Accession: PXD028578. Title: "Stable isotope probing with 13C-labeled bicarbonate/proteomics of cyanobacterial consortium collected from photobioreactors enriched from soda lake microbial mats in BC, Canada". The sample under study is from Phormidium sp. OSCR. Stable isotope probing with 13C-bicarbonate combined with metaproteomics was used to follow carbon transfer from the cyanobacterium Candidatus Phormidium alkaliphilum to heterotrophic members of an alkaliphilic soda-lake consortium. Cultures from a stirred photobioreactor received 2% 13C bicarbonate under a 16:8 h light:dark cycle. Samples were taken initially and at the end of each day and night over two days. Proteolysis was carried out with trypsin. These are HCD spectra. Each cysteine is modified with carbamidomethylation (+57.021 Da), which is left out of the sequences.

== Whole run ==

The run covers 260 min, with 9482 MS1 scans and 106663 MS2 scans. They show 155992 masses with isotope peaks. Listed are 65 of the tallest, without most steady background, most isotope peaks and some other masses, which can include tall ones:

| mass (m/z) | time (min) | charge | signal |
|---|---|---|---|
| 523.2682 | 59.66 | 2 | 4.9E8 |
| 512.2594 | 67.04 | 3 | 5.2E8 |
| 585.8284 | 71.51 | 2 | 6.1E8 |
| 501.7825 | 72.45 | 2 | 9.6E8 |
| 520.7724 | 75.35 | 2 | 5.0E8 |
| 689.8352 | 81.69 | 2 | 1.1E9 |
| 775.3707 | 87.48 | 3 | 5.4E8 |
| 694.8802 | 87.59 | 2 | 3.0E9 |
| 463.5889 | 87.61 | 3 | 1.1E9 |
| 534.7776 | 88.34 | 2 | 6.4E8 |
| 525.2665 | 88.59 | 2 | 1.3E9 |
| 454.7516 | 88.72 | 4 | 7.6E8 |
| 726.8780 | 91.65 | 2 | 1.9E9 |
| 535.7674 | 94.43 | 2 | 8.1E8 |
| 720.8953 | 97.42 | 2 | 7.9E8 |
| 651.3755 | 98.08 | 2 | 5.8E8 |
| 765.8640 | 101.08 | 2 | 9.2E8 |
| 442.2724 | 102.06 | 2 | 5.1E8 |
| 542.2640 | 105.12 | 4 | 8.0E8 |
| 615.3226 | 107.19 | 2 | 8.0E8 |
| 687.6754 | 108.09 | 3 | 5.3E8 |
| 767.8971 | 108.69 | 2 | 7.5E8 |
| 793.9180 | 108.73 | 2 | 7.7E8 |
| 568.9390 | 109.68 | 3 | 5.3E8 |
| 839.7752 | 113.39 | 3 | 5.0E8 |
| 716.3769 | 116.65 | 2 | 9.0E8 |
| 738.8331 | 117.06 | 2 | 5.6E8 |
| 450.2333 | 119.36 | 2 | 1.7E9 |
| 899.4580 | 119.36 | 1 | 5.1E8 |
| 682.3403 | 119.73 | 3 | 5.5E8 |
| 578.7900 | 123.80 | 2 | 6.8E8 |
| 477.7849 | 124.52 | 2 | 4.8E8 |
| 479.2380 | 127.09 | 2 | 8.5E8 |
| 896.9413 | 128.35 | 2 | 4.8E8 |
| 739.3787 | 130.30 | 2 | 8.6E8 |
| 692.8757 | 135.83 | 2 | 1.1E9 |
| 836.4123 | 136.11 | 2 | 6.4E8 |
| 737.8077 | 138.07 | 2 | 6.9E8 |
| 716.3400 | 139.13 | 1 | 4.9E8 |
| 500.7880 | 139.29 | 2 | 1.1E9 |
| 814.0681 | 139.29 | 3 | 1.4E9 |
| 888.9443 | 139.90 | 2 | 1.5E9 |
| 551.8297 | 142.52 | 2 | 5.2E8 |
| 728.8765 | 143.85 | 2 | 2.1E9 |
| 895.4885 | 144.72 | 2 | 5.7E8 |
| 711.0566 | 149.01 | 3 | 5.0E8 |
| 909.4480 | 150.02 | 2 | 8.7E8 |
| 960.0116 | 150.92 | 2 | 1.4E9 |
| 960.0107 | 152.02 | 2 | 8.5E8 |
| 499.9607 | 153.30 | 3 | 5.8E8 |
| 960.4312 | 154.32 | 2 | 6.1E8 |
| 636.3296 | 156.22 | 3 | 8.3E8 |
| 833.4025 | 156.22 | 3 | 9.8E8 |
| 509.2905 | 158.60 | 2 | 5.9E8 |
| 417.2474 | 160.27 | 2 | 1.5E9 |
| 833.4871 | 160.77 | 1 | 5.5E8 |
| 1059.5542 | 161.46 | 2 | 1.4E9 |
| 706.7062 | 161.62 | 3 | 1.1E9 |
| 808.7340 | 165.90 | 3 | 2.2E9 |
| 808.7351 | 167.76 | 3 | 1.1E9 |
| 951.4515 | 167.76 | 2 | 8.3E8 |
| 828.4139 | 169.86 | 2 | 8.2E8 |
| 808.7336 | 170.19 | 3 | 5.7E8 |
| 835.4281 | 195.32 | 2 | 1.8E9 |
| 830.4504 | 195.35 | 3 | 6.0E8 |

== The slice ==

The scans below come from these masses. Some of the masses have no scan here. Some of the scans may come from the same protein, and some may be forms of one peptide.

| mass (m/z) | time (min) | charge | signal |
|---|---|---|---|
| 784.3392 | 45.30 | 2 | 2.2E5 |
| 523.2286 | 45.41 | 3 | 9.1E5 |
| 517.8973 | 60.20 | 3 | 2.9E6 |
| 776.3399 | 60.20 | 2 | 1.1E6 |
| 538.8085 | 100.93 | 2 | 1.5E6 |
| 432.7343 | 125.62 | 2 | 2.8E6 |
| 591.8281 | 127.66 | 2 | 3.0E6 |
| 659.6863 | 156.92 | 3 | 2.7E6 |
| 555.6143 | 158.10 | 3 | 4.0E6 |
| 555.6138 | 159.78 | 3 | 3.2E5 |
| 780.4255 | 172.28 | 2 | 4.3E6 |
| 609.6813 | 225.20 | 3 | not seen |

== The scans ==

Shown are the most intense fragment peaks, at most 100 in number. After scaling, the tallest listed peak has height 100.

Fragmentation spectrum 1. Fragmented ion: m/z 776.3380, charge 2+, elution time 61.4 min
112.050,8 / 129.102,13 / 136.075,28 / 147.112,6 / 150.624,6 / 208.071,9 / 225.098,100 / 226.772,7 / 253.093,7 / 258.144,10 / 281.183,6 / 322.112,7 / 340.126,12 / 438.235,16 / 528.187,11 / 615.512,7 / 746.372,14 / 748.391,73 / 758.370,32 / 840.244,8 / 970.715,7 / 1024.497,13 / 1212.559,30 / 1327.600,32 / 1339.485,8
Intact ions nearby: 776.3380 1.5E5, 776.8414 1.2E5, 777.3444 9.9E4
Sequence: SHDGMTEENLYQK (good, 90%)
Marked peaks: b2 (225.10), y10 (1212.56), Y immonium (136.08), y3 (438.24), y8 (1024.50), y1-H2O (129.10), b3 (340.13), b5 (528.19), y2-NH3 (258.14), b3-H2O (322.11), internal HD (253.09), y1 (147.11)

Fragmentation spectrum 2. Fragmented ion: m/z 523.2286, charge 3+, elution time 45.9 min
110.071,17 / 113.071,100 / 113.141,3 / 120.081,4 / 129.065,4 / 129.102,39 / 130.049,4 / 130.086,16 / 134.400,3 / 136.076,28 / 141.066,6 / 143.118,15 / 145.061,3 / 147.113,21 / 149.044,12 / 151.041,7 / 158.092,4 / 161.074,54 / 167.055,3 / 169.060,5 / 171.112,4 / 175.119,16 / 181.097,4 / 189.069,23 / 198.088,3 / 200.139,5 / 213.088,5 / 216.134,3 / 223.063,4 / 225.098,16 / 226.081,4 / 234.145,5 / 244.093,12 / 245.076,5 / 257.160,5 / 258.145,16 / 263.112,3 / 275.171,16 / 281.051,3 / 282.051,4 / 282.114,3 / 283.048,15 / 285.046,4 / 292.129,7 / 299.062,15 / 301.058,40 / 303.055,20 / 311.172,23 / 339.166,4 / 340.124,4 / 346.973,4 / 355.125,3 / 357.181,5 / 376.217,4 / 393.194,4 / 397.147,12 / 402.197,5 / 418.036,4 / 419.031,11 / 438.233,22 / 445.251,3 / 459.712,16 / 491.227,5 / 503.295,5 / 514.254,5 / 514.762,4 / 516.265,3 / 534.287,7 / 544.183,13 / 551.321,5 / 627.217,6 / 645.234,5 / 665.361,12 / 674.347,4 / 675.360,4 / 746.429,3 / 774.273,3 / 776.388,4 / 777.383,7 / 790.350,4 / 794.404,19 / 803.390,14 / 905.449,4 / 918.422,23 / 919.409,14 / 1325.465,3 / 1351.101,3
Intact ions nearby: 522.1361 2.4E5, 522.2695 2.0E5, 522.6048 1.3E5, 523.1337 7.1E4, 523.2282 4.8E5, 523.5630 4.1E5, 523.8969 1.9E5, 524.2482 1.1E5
Against scan 1, the neutral mass is about 16.00 Da heavier. Shared peaks include that scan's b2, b3, y1 and y3. Shifted by that mass: scan 1's b5 to 544.18.
Sequence: SHDGM[Oxidation]TEENLYQK (firm, 99%)
Marked peaks: y1-H2O (129.10), Y immonium (136.08), y3 (438.23), y1 (147.11), y6 (794.40), H immonium (110.07), y1-NH3 (130.09), y2 (275.17), y2-NH3 (258.15), b2 (225.10), b5 (544.18), b4 (397.15), y5 (665.36), y4-NH3 (534.29), y6-NH3 (777.38), b6-H2O (627.22), y2-H2O (257.16), b6 (645.23), y4 (551.32), y6-H2O (776.39), b3 (340.12), b7 (774.27)

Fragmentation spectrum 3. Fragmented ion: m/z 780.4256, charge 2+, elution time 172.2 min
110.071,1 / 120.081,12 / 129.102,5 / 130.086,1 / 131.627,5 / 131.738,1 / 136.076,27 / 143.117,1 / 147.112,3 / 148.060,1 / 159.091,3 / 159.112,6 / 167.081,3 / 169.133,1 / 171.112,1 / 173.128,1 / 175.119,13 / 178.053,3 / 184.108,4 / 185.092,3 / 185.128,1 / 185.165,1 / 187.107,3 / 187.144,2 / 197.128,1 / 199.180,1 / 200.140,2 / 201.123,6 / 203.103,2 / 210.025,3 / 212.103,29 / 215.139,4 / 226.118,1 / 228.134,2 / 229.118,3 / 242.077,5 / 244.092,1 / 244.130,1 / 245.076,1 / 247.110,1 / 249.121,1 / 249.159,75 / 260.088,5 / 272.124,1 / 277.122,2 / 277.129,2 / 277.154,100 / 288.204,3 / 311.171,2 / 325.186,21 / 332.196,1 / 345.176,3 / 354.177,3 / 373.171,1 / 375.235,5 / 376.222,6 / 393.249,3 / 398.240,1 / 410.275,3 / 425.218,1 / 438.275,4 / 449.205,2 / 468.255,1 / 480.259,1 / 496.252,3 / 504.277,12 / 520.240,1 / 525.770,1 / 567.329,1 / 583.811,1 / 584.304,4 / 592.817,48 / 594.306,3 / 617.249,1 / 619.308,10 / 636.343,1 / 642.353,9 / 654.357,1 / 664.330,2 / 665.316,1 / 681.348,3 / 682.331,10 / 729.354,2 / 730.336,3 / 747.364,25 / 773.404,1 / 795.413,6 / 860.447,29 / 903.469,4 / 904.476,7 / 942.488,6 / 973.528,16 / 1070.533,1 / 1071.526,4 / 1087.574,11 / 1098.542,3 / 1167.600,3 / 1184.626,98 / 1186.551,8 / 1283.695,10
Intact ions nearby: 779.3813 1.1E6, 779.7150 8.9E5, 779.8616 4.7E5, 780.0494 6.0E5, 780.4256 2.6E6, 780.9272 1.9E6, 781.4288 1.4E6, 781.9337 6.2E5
Sequence: LYVPNLLQDESLR (firm, 99%)
Marked peaks: b2 (277.15), y10 (1184.63), a2 (249.16), y10++ (592.82), internal PN (212.10), y7 (860.45), Y immonium (136.08), y6 (747.36), internal PNL (325.19), y8 (973.53), y1 (175.12), y4 (504.28), y9 (1087.57), y11 (1283.70), y5 (619.31), y11++ (642.35), internal SL (201.12), b3 (376.22), y3 (375.24), y10-NH3++ (584.30), internal PN-CO (184.11), b10-H2O (1167.60), y2 (288.20), y6-NH3 (730.34), internal NL (228.13), internal NL-CO (200.14), internal VPN (311.17), y6-H2O (729.35), internal QD (244.09), internal VP (197.13), internal VP-CO (169.13), y10-H2O++ (583.81), internal DE (245.08), internal SL-CO (173.13)

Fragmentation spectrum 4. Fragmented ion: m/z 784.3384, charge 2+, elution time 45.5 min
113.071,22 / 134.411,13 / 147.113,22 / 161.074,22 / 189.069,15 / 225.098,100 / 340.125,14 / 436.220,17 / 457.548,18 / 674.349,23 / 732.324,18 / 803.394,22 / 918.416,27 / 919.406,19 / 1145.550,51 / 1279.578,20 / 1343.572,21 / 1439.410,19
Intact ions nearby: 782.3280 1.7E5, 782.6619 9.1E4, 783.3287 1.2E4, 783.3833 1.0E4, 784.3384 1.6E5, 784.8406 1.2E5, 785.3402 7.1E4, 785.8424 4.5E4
The same neutral mass as scan 2, in a different charge state and at about the same time. Recurring here: scan 2's b2, b3 and y1.
Sequence: SHDGM[Oxidation]TEENLYQK (fair, 75%) or something unlisted (speculative, 25%)
Marked peaks: b2 (225.10), y1 (147.11), y11 (1343.57), y11-CH4SO (1279.58), b3 (340.13)

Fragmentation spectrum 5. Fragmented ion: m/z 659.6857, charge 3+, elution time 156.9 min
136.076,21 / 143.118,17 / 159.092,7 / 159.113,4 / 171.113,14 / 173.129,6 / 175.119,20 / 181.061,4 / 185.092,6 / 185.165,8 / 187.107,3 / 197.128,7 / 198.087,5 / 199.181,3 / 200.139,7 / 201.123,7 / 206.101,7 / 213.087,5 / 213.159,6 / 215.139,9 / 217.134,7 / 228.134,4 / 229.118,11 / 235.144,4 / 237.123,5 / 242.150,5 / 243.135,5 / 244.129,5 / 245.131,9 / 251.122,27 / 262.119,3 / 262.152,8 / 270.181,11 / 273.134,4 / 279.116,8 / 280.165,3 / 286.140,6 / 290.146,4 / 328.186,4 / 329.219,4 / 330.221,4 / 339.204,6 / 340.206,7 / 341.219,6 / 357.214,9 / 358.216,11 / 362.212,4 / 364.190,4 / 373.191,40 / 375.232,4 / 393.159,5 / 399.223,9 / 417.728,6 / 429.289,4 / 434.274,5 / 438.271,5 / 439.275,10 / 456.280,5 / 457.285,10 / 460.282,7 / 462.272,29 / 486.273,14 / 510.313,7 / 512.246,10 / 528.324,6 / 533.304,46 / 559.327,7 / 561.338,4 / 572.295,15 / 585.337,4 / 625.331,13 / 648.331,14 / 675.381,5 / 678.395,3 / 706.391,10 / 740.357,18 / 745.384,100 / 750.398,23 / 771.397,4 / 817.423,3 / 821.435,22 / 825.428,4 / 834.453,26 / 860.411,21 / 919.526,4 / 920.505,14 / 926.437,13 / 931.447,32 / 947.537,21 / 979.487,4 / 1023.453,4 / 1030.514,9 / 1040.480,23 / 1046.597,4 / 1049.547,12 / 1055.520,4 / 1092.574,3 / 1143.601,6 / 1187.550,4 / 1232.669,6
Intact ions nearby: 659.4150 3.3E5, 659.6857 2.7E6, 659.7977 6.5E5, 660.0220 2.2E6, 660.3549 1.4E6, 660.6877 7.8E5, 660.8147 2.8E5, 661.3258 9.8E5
Sequence: KYGLPFQLVADPDGTVTR (firm, 99%)
Marked peaks: y7 (745.38), y5 (533.30), y7++ (373.19), y9 (931.45), b4 (462.27), b7 (834.45), b8 (947.54), Y immonium (136.08), y8 (860.41), y1 (175.12), internal GL-CO (143.12), internal LPFQ (486.27), y6 (648.33), internal GL (171.11), b6 (706.39), y10 (1030.51), internal PF (245.13), internal LVAD (399.22), internal LV-CO (185.17), b5 (559.33), internal PF-CO (217.13), internal TV (201.12), internal DP-CO (185.09), internal VAD (286.14), b7++ (417.73), y11 (1143.60), internal LV (213.16), b11 (1232.67), internal TV-CO (173.13), internal QLV (341.22), a4 (434.27), internal DP (213.09), internal QL (242.15), b9 (1046.60), y7-H2O++ (364.19), internal PFQLV (585.34), y3 (375.23), a6 (678.40), b5++ (280.17), b7-NH3 (817.42)

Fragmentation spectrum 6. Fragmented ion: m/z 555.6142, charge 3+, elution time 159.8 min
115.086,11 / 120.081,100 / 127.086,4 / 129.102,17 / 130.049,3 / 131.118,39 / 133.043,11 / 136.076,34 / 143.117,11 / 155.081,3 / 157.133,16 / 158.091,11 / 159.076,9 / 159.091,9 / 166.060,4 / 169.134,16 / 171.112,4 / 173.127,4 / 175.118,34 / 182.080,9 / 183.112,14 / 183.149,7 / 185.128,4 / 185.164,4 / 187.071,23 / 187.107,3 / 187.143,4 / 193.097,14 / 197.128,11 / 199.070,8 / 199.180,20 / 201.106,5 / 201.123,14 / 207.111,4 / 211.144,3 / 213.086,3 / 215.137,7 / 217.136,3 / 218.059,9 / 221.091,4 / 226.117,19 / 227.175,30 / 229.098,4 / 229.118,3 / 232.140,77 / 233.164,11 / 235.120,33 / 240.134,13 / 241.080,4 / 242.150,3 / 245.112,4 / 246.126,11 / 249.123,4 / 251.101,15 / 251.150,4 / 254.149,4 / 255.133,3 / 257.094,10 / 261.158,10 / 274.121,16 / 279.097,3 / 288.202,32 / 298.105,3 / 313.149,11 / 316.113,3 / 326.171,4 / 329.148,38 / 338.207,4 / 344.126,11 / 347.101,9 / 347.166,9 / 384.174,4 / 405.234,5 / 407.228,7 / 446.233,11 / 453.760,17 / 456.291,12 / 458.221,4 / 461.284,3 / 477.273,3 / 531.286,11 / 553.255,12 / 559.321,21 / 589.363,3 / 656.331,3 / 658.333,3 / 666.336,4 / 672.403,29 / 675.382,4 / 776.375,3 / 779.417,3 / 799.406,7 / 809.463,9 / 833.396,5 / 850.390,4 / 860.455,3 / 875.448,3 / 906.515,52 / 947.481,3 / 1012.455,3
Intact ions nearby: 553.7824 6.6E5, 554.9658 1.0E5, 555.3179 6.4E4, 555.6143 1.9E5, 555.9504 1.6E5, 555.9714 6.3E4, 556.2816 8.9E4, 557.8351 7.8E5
Sequence: LCGEEGLPHLIVDGR (good, 90%)
Marked peaks: y2 (232.14), y8 (906.52), y1 (175.12), y6 (672.40), y5 (559.32), y8++ (453.76), b2 (274.12), y1-NH3 (158.09), y4 (446.23), C(cam) immonium (133.04), a2 (246.13), internal CGE (347.10), y7 (809.46), y3 (347.17), y7++ (405.23), internal PHLIVD (675.38), internal LPHL (461.28), y14++ (776.38), internal GEE (316.11), internal GEE-H2O (298.11)

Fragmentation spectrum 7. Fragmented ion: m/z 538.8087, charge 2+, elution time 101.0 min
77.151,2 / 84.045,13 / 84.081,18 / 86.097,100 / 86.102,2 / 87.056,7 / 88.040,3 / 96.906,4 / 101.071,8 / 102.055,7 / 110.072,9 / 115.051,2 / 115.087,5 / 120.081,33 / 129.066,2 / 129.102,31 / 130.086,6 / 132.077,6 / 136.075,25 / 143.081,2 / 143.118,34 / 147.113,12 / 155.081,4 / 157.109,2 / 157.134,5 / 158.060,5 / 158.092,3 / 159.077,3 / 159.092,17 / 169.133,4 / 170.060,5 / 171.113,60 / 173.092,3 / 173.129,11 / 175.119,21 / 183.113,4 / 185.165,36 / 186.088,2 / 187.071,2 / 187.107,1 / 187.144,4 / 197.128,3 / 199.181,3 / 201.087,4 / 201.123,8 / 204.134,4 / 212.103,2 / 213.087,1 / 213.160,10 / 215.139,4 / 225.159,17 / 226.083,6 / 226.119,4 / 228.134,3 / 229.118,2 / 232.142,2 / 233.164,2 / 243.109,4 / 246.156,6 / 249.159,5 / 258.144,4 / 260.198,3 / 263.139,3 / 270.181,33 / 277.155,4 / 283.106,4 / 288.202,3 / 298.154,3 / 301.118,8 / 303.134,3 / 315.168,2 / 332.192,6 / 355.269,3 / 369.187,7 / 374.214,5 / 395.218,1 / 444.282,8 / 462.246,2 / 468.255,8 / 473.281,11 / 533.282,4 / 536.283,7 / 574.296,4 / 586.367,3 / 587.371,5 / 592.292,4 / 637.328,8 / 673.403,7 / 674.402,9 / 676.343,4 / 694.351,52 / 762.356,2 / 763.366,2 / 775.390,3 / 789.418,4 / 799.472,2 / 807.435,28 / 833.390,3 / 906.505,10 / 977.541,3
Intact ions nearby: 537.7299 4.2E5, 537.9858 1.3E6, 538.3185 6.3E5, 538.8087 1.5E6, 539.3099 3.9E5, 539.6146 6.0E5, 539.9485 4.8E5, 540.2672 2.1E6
Sequence: VAVIGTGFGQK (firm, 99%)
Marked peaks: L/I immonium (86.10), b2 (171.11), y7 (694.35), internal VI-CO (185.17), a2 (143.12), F immonium (120.08), b3 (270.18), y1-H2O (129.10), y8 (807.44), K-NH3 immonium (84.08), Q-NH3 immonium (84.05), y1 (147.11), internal VI (213.16), y9 (906.51), Q immonium (101.07), y6 (637.33), y5 (536.28), y3 (332.19), y1-NH3 (130.09), y7-H2O (676.34), y8-H2O (789.42), y2-NH3 (258.14), internal GT (159.08), internal GQ-CO (158.09), y10 (977.54), y3-NH3 (315.17), internal GQ (186.09), y8-H2O++ (395.22)
Looks chimeric with: WKDKPVALSIVQAR [z=3] - y1 (175.12), y2 (246.16), y3 (374.21), y4 (473.28), y5 (586.37), y6 (673.40)

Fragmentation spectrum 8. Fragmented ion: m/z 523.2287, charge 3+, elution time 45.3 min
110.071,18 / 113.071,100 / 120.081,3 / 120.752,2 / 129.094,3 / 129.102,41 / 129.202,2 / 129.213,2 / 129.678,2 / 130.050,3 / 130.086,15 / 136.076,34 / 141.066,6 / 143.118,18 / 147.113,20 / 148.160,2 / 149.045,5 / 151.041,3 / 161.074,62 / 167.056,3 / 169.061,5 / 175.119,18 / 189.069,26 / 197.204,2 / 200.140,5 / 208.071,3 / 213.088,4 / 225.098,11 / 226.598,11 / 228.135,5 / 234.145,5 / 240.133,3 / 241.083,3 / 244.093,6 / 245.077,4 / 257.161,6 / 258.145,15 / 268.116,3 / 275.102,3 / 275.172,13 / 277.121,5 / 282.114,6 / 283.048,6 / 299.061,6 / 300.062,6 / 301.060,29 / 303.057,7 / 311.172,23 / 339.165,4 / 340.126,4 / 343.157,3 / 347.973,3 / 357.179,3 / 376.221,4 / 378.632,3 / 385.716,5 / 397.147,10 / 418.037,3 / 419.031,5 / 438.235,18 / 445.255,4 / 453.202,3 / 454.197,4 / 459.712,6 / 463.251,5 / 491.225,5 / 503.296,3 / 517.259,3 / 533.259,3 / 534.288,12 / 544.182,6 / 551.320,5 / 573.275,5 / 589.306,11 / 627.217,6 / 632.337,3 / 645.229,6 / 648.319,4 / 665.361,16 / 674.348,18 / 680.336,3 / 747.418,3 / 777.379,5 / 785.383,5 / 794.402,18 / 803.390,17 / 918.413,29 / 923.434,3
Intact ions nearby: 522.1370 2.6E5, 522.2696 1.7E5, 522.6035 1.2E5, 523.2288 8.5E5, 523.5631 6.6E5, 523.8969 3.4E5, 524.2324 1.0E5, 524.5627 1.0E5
The same precursor as scan 2. Shared peaks include scan 2's b5, b6, y1, y2, y3, y4, y5 and y6.
Sequence: SHDGM[Oxidation]TEENLYQK (firm, 99%)
Marked peaks: y1-H2O (129.10), Y immonium (136.08), y1 (147.11), y3 (438.24), H immonium (110.07), y6 (794.40), y5 (665.36), y1-NH3 (130.09), y2-NH3 (258.15), y2 (275.17), y4-NH3 (534.29), b2 (225.10), b4 (397.15), y2-H2O (257.16), b6-H2O (627.22), b6 (645.23), b5 (544.18), y6-NH3 (777.38), y4 (551.32), internal ENL-H2O (339.17), b3 (340.13), internal ENL (357.18), b7-H2O++ (378.63)

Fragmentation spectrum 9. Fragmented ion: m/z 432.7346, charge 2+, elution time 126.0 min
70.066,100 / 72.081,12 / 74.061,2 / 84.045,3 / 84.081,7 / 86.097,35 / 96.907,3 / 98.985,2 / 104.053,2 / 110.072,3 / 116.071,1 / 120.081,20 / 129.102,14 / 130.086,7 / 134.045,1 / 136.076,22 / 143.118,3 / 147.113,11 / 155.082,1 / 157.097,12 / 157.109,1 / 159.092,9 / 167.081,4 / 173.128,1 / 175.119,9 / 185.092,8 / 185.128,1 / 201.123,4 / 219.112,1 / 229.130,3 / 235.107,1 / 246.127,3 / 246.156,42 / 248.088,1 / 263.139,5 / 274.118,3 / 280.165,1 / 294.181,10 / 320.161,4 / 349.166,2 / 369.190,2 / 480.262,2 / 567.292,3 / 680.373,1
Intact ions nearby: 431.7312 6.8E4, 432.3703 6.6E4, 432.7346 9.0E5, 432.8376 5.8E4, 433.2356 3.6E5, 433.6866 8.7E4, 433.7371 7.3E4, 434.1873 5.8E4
Sequence: PSLSWFK (firm, 98%)
Marked peaks: P immonium (70.07), L/I immonium (86.10), F immonium (120.08), y1-H2O (129.10), a2 (157.10), y1 (147.11), y2 (294.18), W immonium (159.09), b2 (185.09), K-NH3 immonium (84.08), y1-NH3 (130.09), b2-H2O (167.08), internal SL (201.12), y4 (567.29), internal SW (274.12), y3 (480.26), internal SL-CO (173.13), y5 (680.37), b3-H2O (280.17)

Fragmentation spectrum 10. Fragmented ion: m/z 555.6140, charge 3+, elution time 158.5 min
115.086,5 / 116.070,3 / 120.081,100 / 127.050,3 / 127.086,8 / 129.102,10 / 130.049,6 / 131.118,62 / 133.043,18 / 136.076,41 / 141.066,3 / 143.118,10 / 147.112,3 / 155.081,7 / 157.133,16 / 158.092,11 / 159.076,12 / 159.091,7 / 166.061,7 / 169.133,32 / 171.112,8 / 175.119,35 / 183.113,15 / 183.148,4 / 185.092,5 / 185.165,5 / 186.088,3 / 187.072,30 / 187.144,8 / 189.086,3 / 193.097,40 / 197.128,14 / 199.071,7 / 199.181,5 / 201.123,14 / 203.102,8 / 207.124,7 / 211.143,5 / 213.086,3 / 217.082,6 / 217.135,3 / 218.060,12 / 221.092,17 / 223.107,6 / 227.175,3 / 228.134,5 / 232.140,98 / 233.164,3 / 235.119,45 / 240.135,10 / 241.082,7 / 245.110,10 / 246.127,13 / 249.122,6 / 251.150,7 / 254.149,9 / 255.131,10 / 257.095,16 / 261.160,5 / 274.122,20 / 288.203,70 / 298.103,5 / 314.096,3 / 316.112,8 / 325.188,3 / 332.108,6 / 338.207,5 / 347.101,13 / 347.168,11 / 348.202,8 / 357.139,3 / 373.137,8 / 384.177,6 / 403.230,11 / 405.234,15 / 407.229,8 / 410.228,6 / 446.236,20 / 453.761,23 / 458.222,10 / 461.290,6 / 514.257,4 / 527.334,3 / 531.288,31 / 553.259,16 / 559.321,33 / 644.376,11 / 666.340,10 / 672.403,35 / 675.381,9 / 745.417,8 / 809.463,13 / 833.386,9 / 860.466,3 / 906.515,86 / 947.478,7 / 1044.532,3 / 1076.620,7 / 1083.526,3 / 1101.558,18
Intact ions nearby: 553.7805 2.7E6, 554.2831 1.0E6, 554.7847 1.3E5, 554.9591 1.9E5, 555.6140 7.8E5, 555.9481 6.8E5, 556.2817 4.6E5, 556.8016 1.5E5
Same precursor as scan 6. The peaks in common include scan 6's y3, y4, y5, y6, y7, y7++, y8 and y8++.
Sequence: LCGEEGLPHLIVDGR (good, 90%)
Marked peaks: y2 (232.14), y8 (906.52), y1 (175.12), y6 (672.40), y5 (559.32), y8++ (453.76), y4 (446.24), b2 (274.12), C(cam) immonium (133.04), y7++ (405.23), y7 (809.46), internal CGE (347.10), a2 (246.13), y1-NH3 (158.09), y3 (347.17), internal PHLIVD (675.38), internal LPH (348.20), internal GEEG (373.14), internal GEE (316.11), y10 (1076.62), internal LPHL (461.29), internal GEE-H2O (298.10)

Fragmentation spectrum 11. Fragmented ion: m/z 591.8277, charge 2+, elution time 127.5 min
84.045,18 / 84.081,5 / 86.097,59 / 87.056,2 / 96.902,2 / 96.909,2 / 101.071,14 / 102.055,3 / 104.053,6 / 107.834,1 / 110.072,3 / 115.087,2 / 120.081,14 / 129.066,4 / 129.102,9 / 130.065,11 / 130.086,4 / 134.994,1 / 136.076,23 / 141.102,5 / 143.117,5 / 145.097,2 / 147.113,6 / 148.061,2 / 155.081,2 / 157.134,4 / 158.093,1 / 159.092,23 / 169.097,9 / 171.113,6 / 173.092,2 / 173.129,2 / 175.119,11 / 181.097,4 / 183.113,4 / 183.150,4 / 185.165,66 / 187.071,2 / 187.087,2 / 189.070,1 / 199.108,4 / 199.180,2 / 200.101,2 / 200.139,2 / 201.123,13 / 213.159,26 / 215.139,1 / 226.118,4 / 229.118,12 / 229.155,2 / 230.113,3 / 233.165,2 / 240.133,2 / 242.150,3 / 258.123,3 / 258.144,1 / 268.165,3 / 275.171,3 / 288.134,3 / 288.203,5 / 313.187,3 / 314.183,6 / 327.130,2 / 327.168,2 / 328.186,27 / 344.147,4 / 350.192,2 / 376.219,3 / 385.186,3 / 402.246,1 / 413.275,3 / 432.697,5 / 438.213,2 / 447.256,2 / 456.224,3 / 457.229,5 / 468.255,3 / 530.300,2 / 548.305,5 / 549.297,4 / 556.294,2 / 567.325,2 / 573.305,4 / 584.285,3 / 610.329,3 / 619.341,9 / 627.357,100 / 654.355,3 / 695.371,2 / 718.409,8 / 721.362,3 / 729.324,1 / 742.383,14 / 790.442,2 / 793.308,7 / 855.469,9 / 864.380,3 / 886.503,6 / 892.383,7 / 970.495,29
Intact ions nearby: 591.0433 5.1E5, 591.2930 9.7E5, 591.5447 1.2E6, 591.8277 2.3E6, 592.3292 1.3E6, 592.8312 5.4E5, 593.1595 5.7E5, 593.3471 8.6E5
Sequence: VLDLDPQNLR (firm, 99%)
Marked peaks: y5 (627.36), a2 (185.17), L/I immonium (86.10), y8 (970.50), b3 (328.19), b2 (213.16), Q-NH3 immonium (84.05), y6 (742.38), Q immonium (101.07), internal LD-CO (201.12), internal LD (229.12), y1 (175.12), y7 (855.47), y5++ (314.18), internal LDLD (457.23), y2 (288.20), internal PQ (226.12), internal DLD (344.15), y5-NH3 (610.33), b5 (556.29), y4 (530.30), N immonium (87.06), y3 (402.25), y1-NH3 (158.09)

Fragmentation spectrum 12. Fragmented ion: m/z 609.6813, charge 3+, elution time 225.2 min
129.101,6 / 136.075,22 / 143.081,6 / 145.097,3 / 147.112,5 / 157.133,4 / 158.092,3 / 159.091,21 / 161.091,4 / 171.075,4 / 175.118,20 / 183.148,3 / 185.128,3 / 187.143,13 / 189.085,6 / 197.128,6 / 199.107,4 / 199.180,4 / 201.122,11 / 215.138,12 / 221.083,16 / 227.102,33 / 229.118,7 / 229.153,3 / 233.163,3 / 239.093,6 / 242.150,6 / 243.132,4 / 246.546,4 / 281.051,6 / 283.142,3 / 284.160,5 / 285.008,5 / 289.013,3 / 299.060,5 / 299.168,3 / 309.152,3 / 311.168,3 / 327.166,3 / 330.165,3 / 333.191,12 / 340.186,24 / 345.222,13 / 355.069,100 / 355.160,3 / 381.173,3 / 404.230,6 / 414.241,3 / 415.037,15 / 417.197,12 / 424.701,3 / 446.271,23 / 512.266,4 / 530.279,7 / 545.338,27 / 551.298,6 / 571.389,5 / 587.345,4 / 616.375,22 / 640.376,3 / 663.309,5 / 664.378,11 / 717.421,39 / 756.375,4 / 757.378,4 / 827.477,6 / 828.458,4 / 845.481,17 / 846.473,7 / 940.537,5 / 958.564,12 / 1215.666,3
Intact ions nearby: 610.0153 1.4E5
Sequence: STLDLPEILQTAVTGIR (firm, 99%)
Marked peaks: y7 (717.42), y5 (545.34), internal LPE (340.19), y4 (446.27), y6 (616.38), y1 (175.12), y8 (845.48), y3 (345.22), y9 (958.56), b4 (417.20), b5 (530.28), b2 (189.09), y8-H2O (827.48), b3-H2O (284.16), a2 (161.09), y8-NH3 (828.46), b5-H2O (512.27), b2-H2O (171.08), b7 (756.38), y12-H2O++ (640.38), internal TLD (330.17), y8-H2O++ (414.24), y1-NH3 (158.09)

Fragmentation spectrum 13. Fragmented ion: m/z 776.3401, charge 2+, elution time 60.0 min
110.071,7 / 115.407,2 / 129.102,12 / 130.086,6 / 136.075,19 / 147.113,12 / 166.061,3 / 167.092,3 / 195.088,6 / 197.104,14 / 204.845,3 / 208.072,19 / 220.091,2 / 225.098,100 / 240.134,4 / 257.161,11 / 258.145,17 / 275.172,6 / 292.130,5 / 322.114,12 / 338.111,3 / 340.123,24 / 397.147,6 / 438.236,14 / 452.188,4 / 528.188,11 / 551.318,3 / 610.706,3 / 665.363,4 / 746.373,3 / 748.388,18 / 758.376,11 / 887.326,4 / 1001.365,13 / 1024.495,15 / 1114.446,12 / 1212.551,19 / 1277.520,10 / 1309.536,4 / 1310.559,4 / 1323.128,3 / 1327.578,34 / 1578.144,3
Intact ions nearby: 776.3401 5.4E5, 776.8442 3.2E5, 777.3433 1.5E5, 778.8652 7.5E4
The same precursor as scan 1. The peaks in common include that scan's b2, b3, b5, y1, y3, y8 and y10.
Sequence: SHDGMTEENLYQK (firm, 99%)
Marked peaks: b2 (225.10), y11 (1327.58), b3 (340.12), Y immonium (136.08), y10 (1212.55), y2-NH3 (258.15), y8 (1024.50), a2 (197.10), y3 (438.24), b9 (1001.37), b10 (1114.45), y1 (147.11), y1-H2O (129.10), b3-H2O (322.11), y2-H2O (257.16), b5 (528.19), b11 (1277.52), H immonium (110.07), y2 (275.17), y1-NH3 (130.09), b4 (397.15), internal YQ (292.13), y5 (665.36), y11-NH3 (1310.56), b8 (887.33), y4 (551.32)

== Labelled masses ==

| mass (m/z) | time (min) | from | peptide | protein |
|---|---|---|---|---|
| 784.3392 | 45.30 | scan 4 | SHDGM[Oxidation]TEENLYQK (uncertain) | psaB, if the peptide is right |
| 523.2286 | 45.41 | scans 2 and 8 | SHDGM[Oxidation]TEENLYQK | psaB |
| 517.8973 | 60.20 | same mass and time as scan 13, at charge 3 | SHDGMTEENLYQK | psaB |
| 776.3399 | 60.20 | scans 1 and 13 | SHDGMTEENLYQK | psaB |
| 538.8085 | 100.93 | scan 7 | VAVIGTGFGQK | - |
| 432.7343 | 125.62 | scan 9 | PSLSWFK | psaB |
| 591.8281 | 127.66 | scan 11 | VLDLDPQNLR | - |
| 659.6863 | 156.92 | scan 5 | KYGLPFQLVADPDGTVTR | - |
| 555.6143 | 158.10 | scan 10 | LCGEEGLPHLIVDGR | - |
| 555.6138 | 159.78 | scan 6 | LCGEEGLPHLIVDGR | - |
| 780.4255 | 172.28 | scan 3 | LYVPNLLQDESLR | - |
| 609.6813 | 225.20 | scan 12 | STLDLPEILQTAVTGIR | - |

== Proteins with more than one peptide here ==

- Scans 1, 2, 8, 9 and 13: 2 peptides of Photosystem I P700 chlorophyll a apoprotein A2 (psaB, A0A1U7JAU1, Phormidium tenue). These scans cover residues 33-45 and 163-169 of its 733 residues. Scan 4 may belong here too.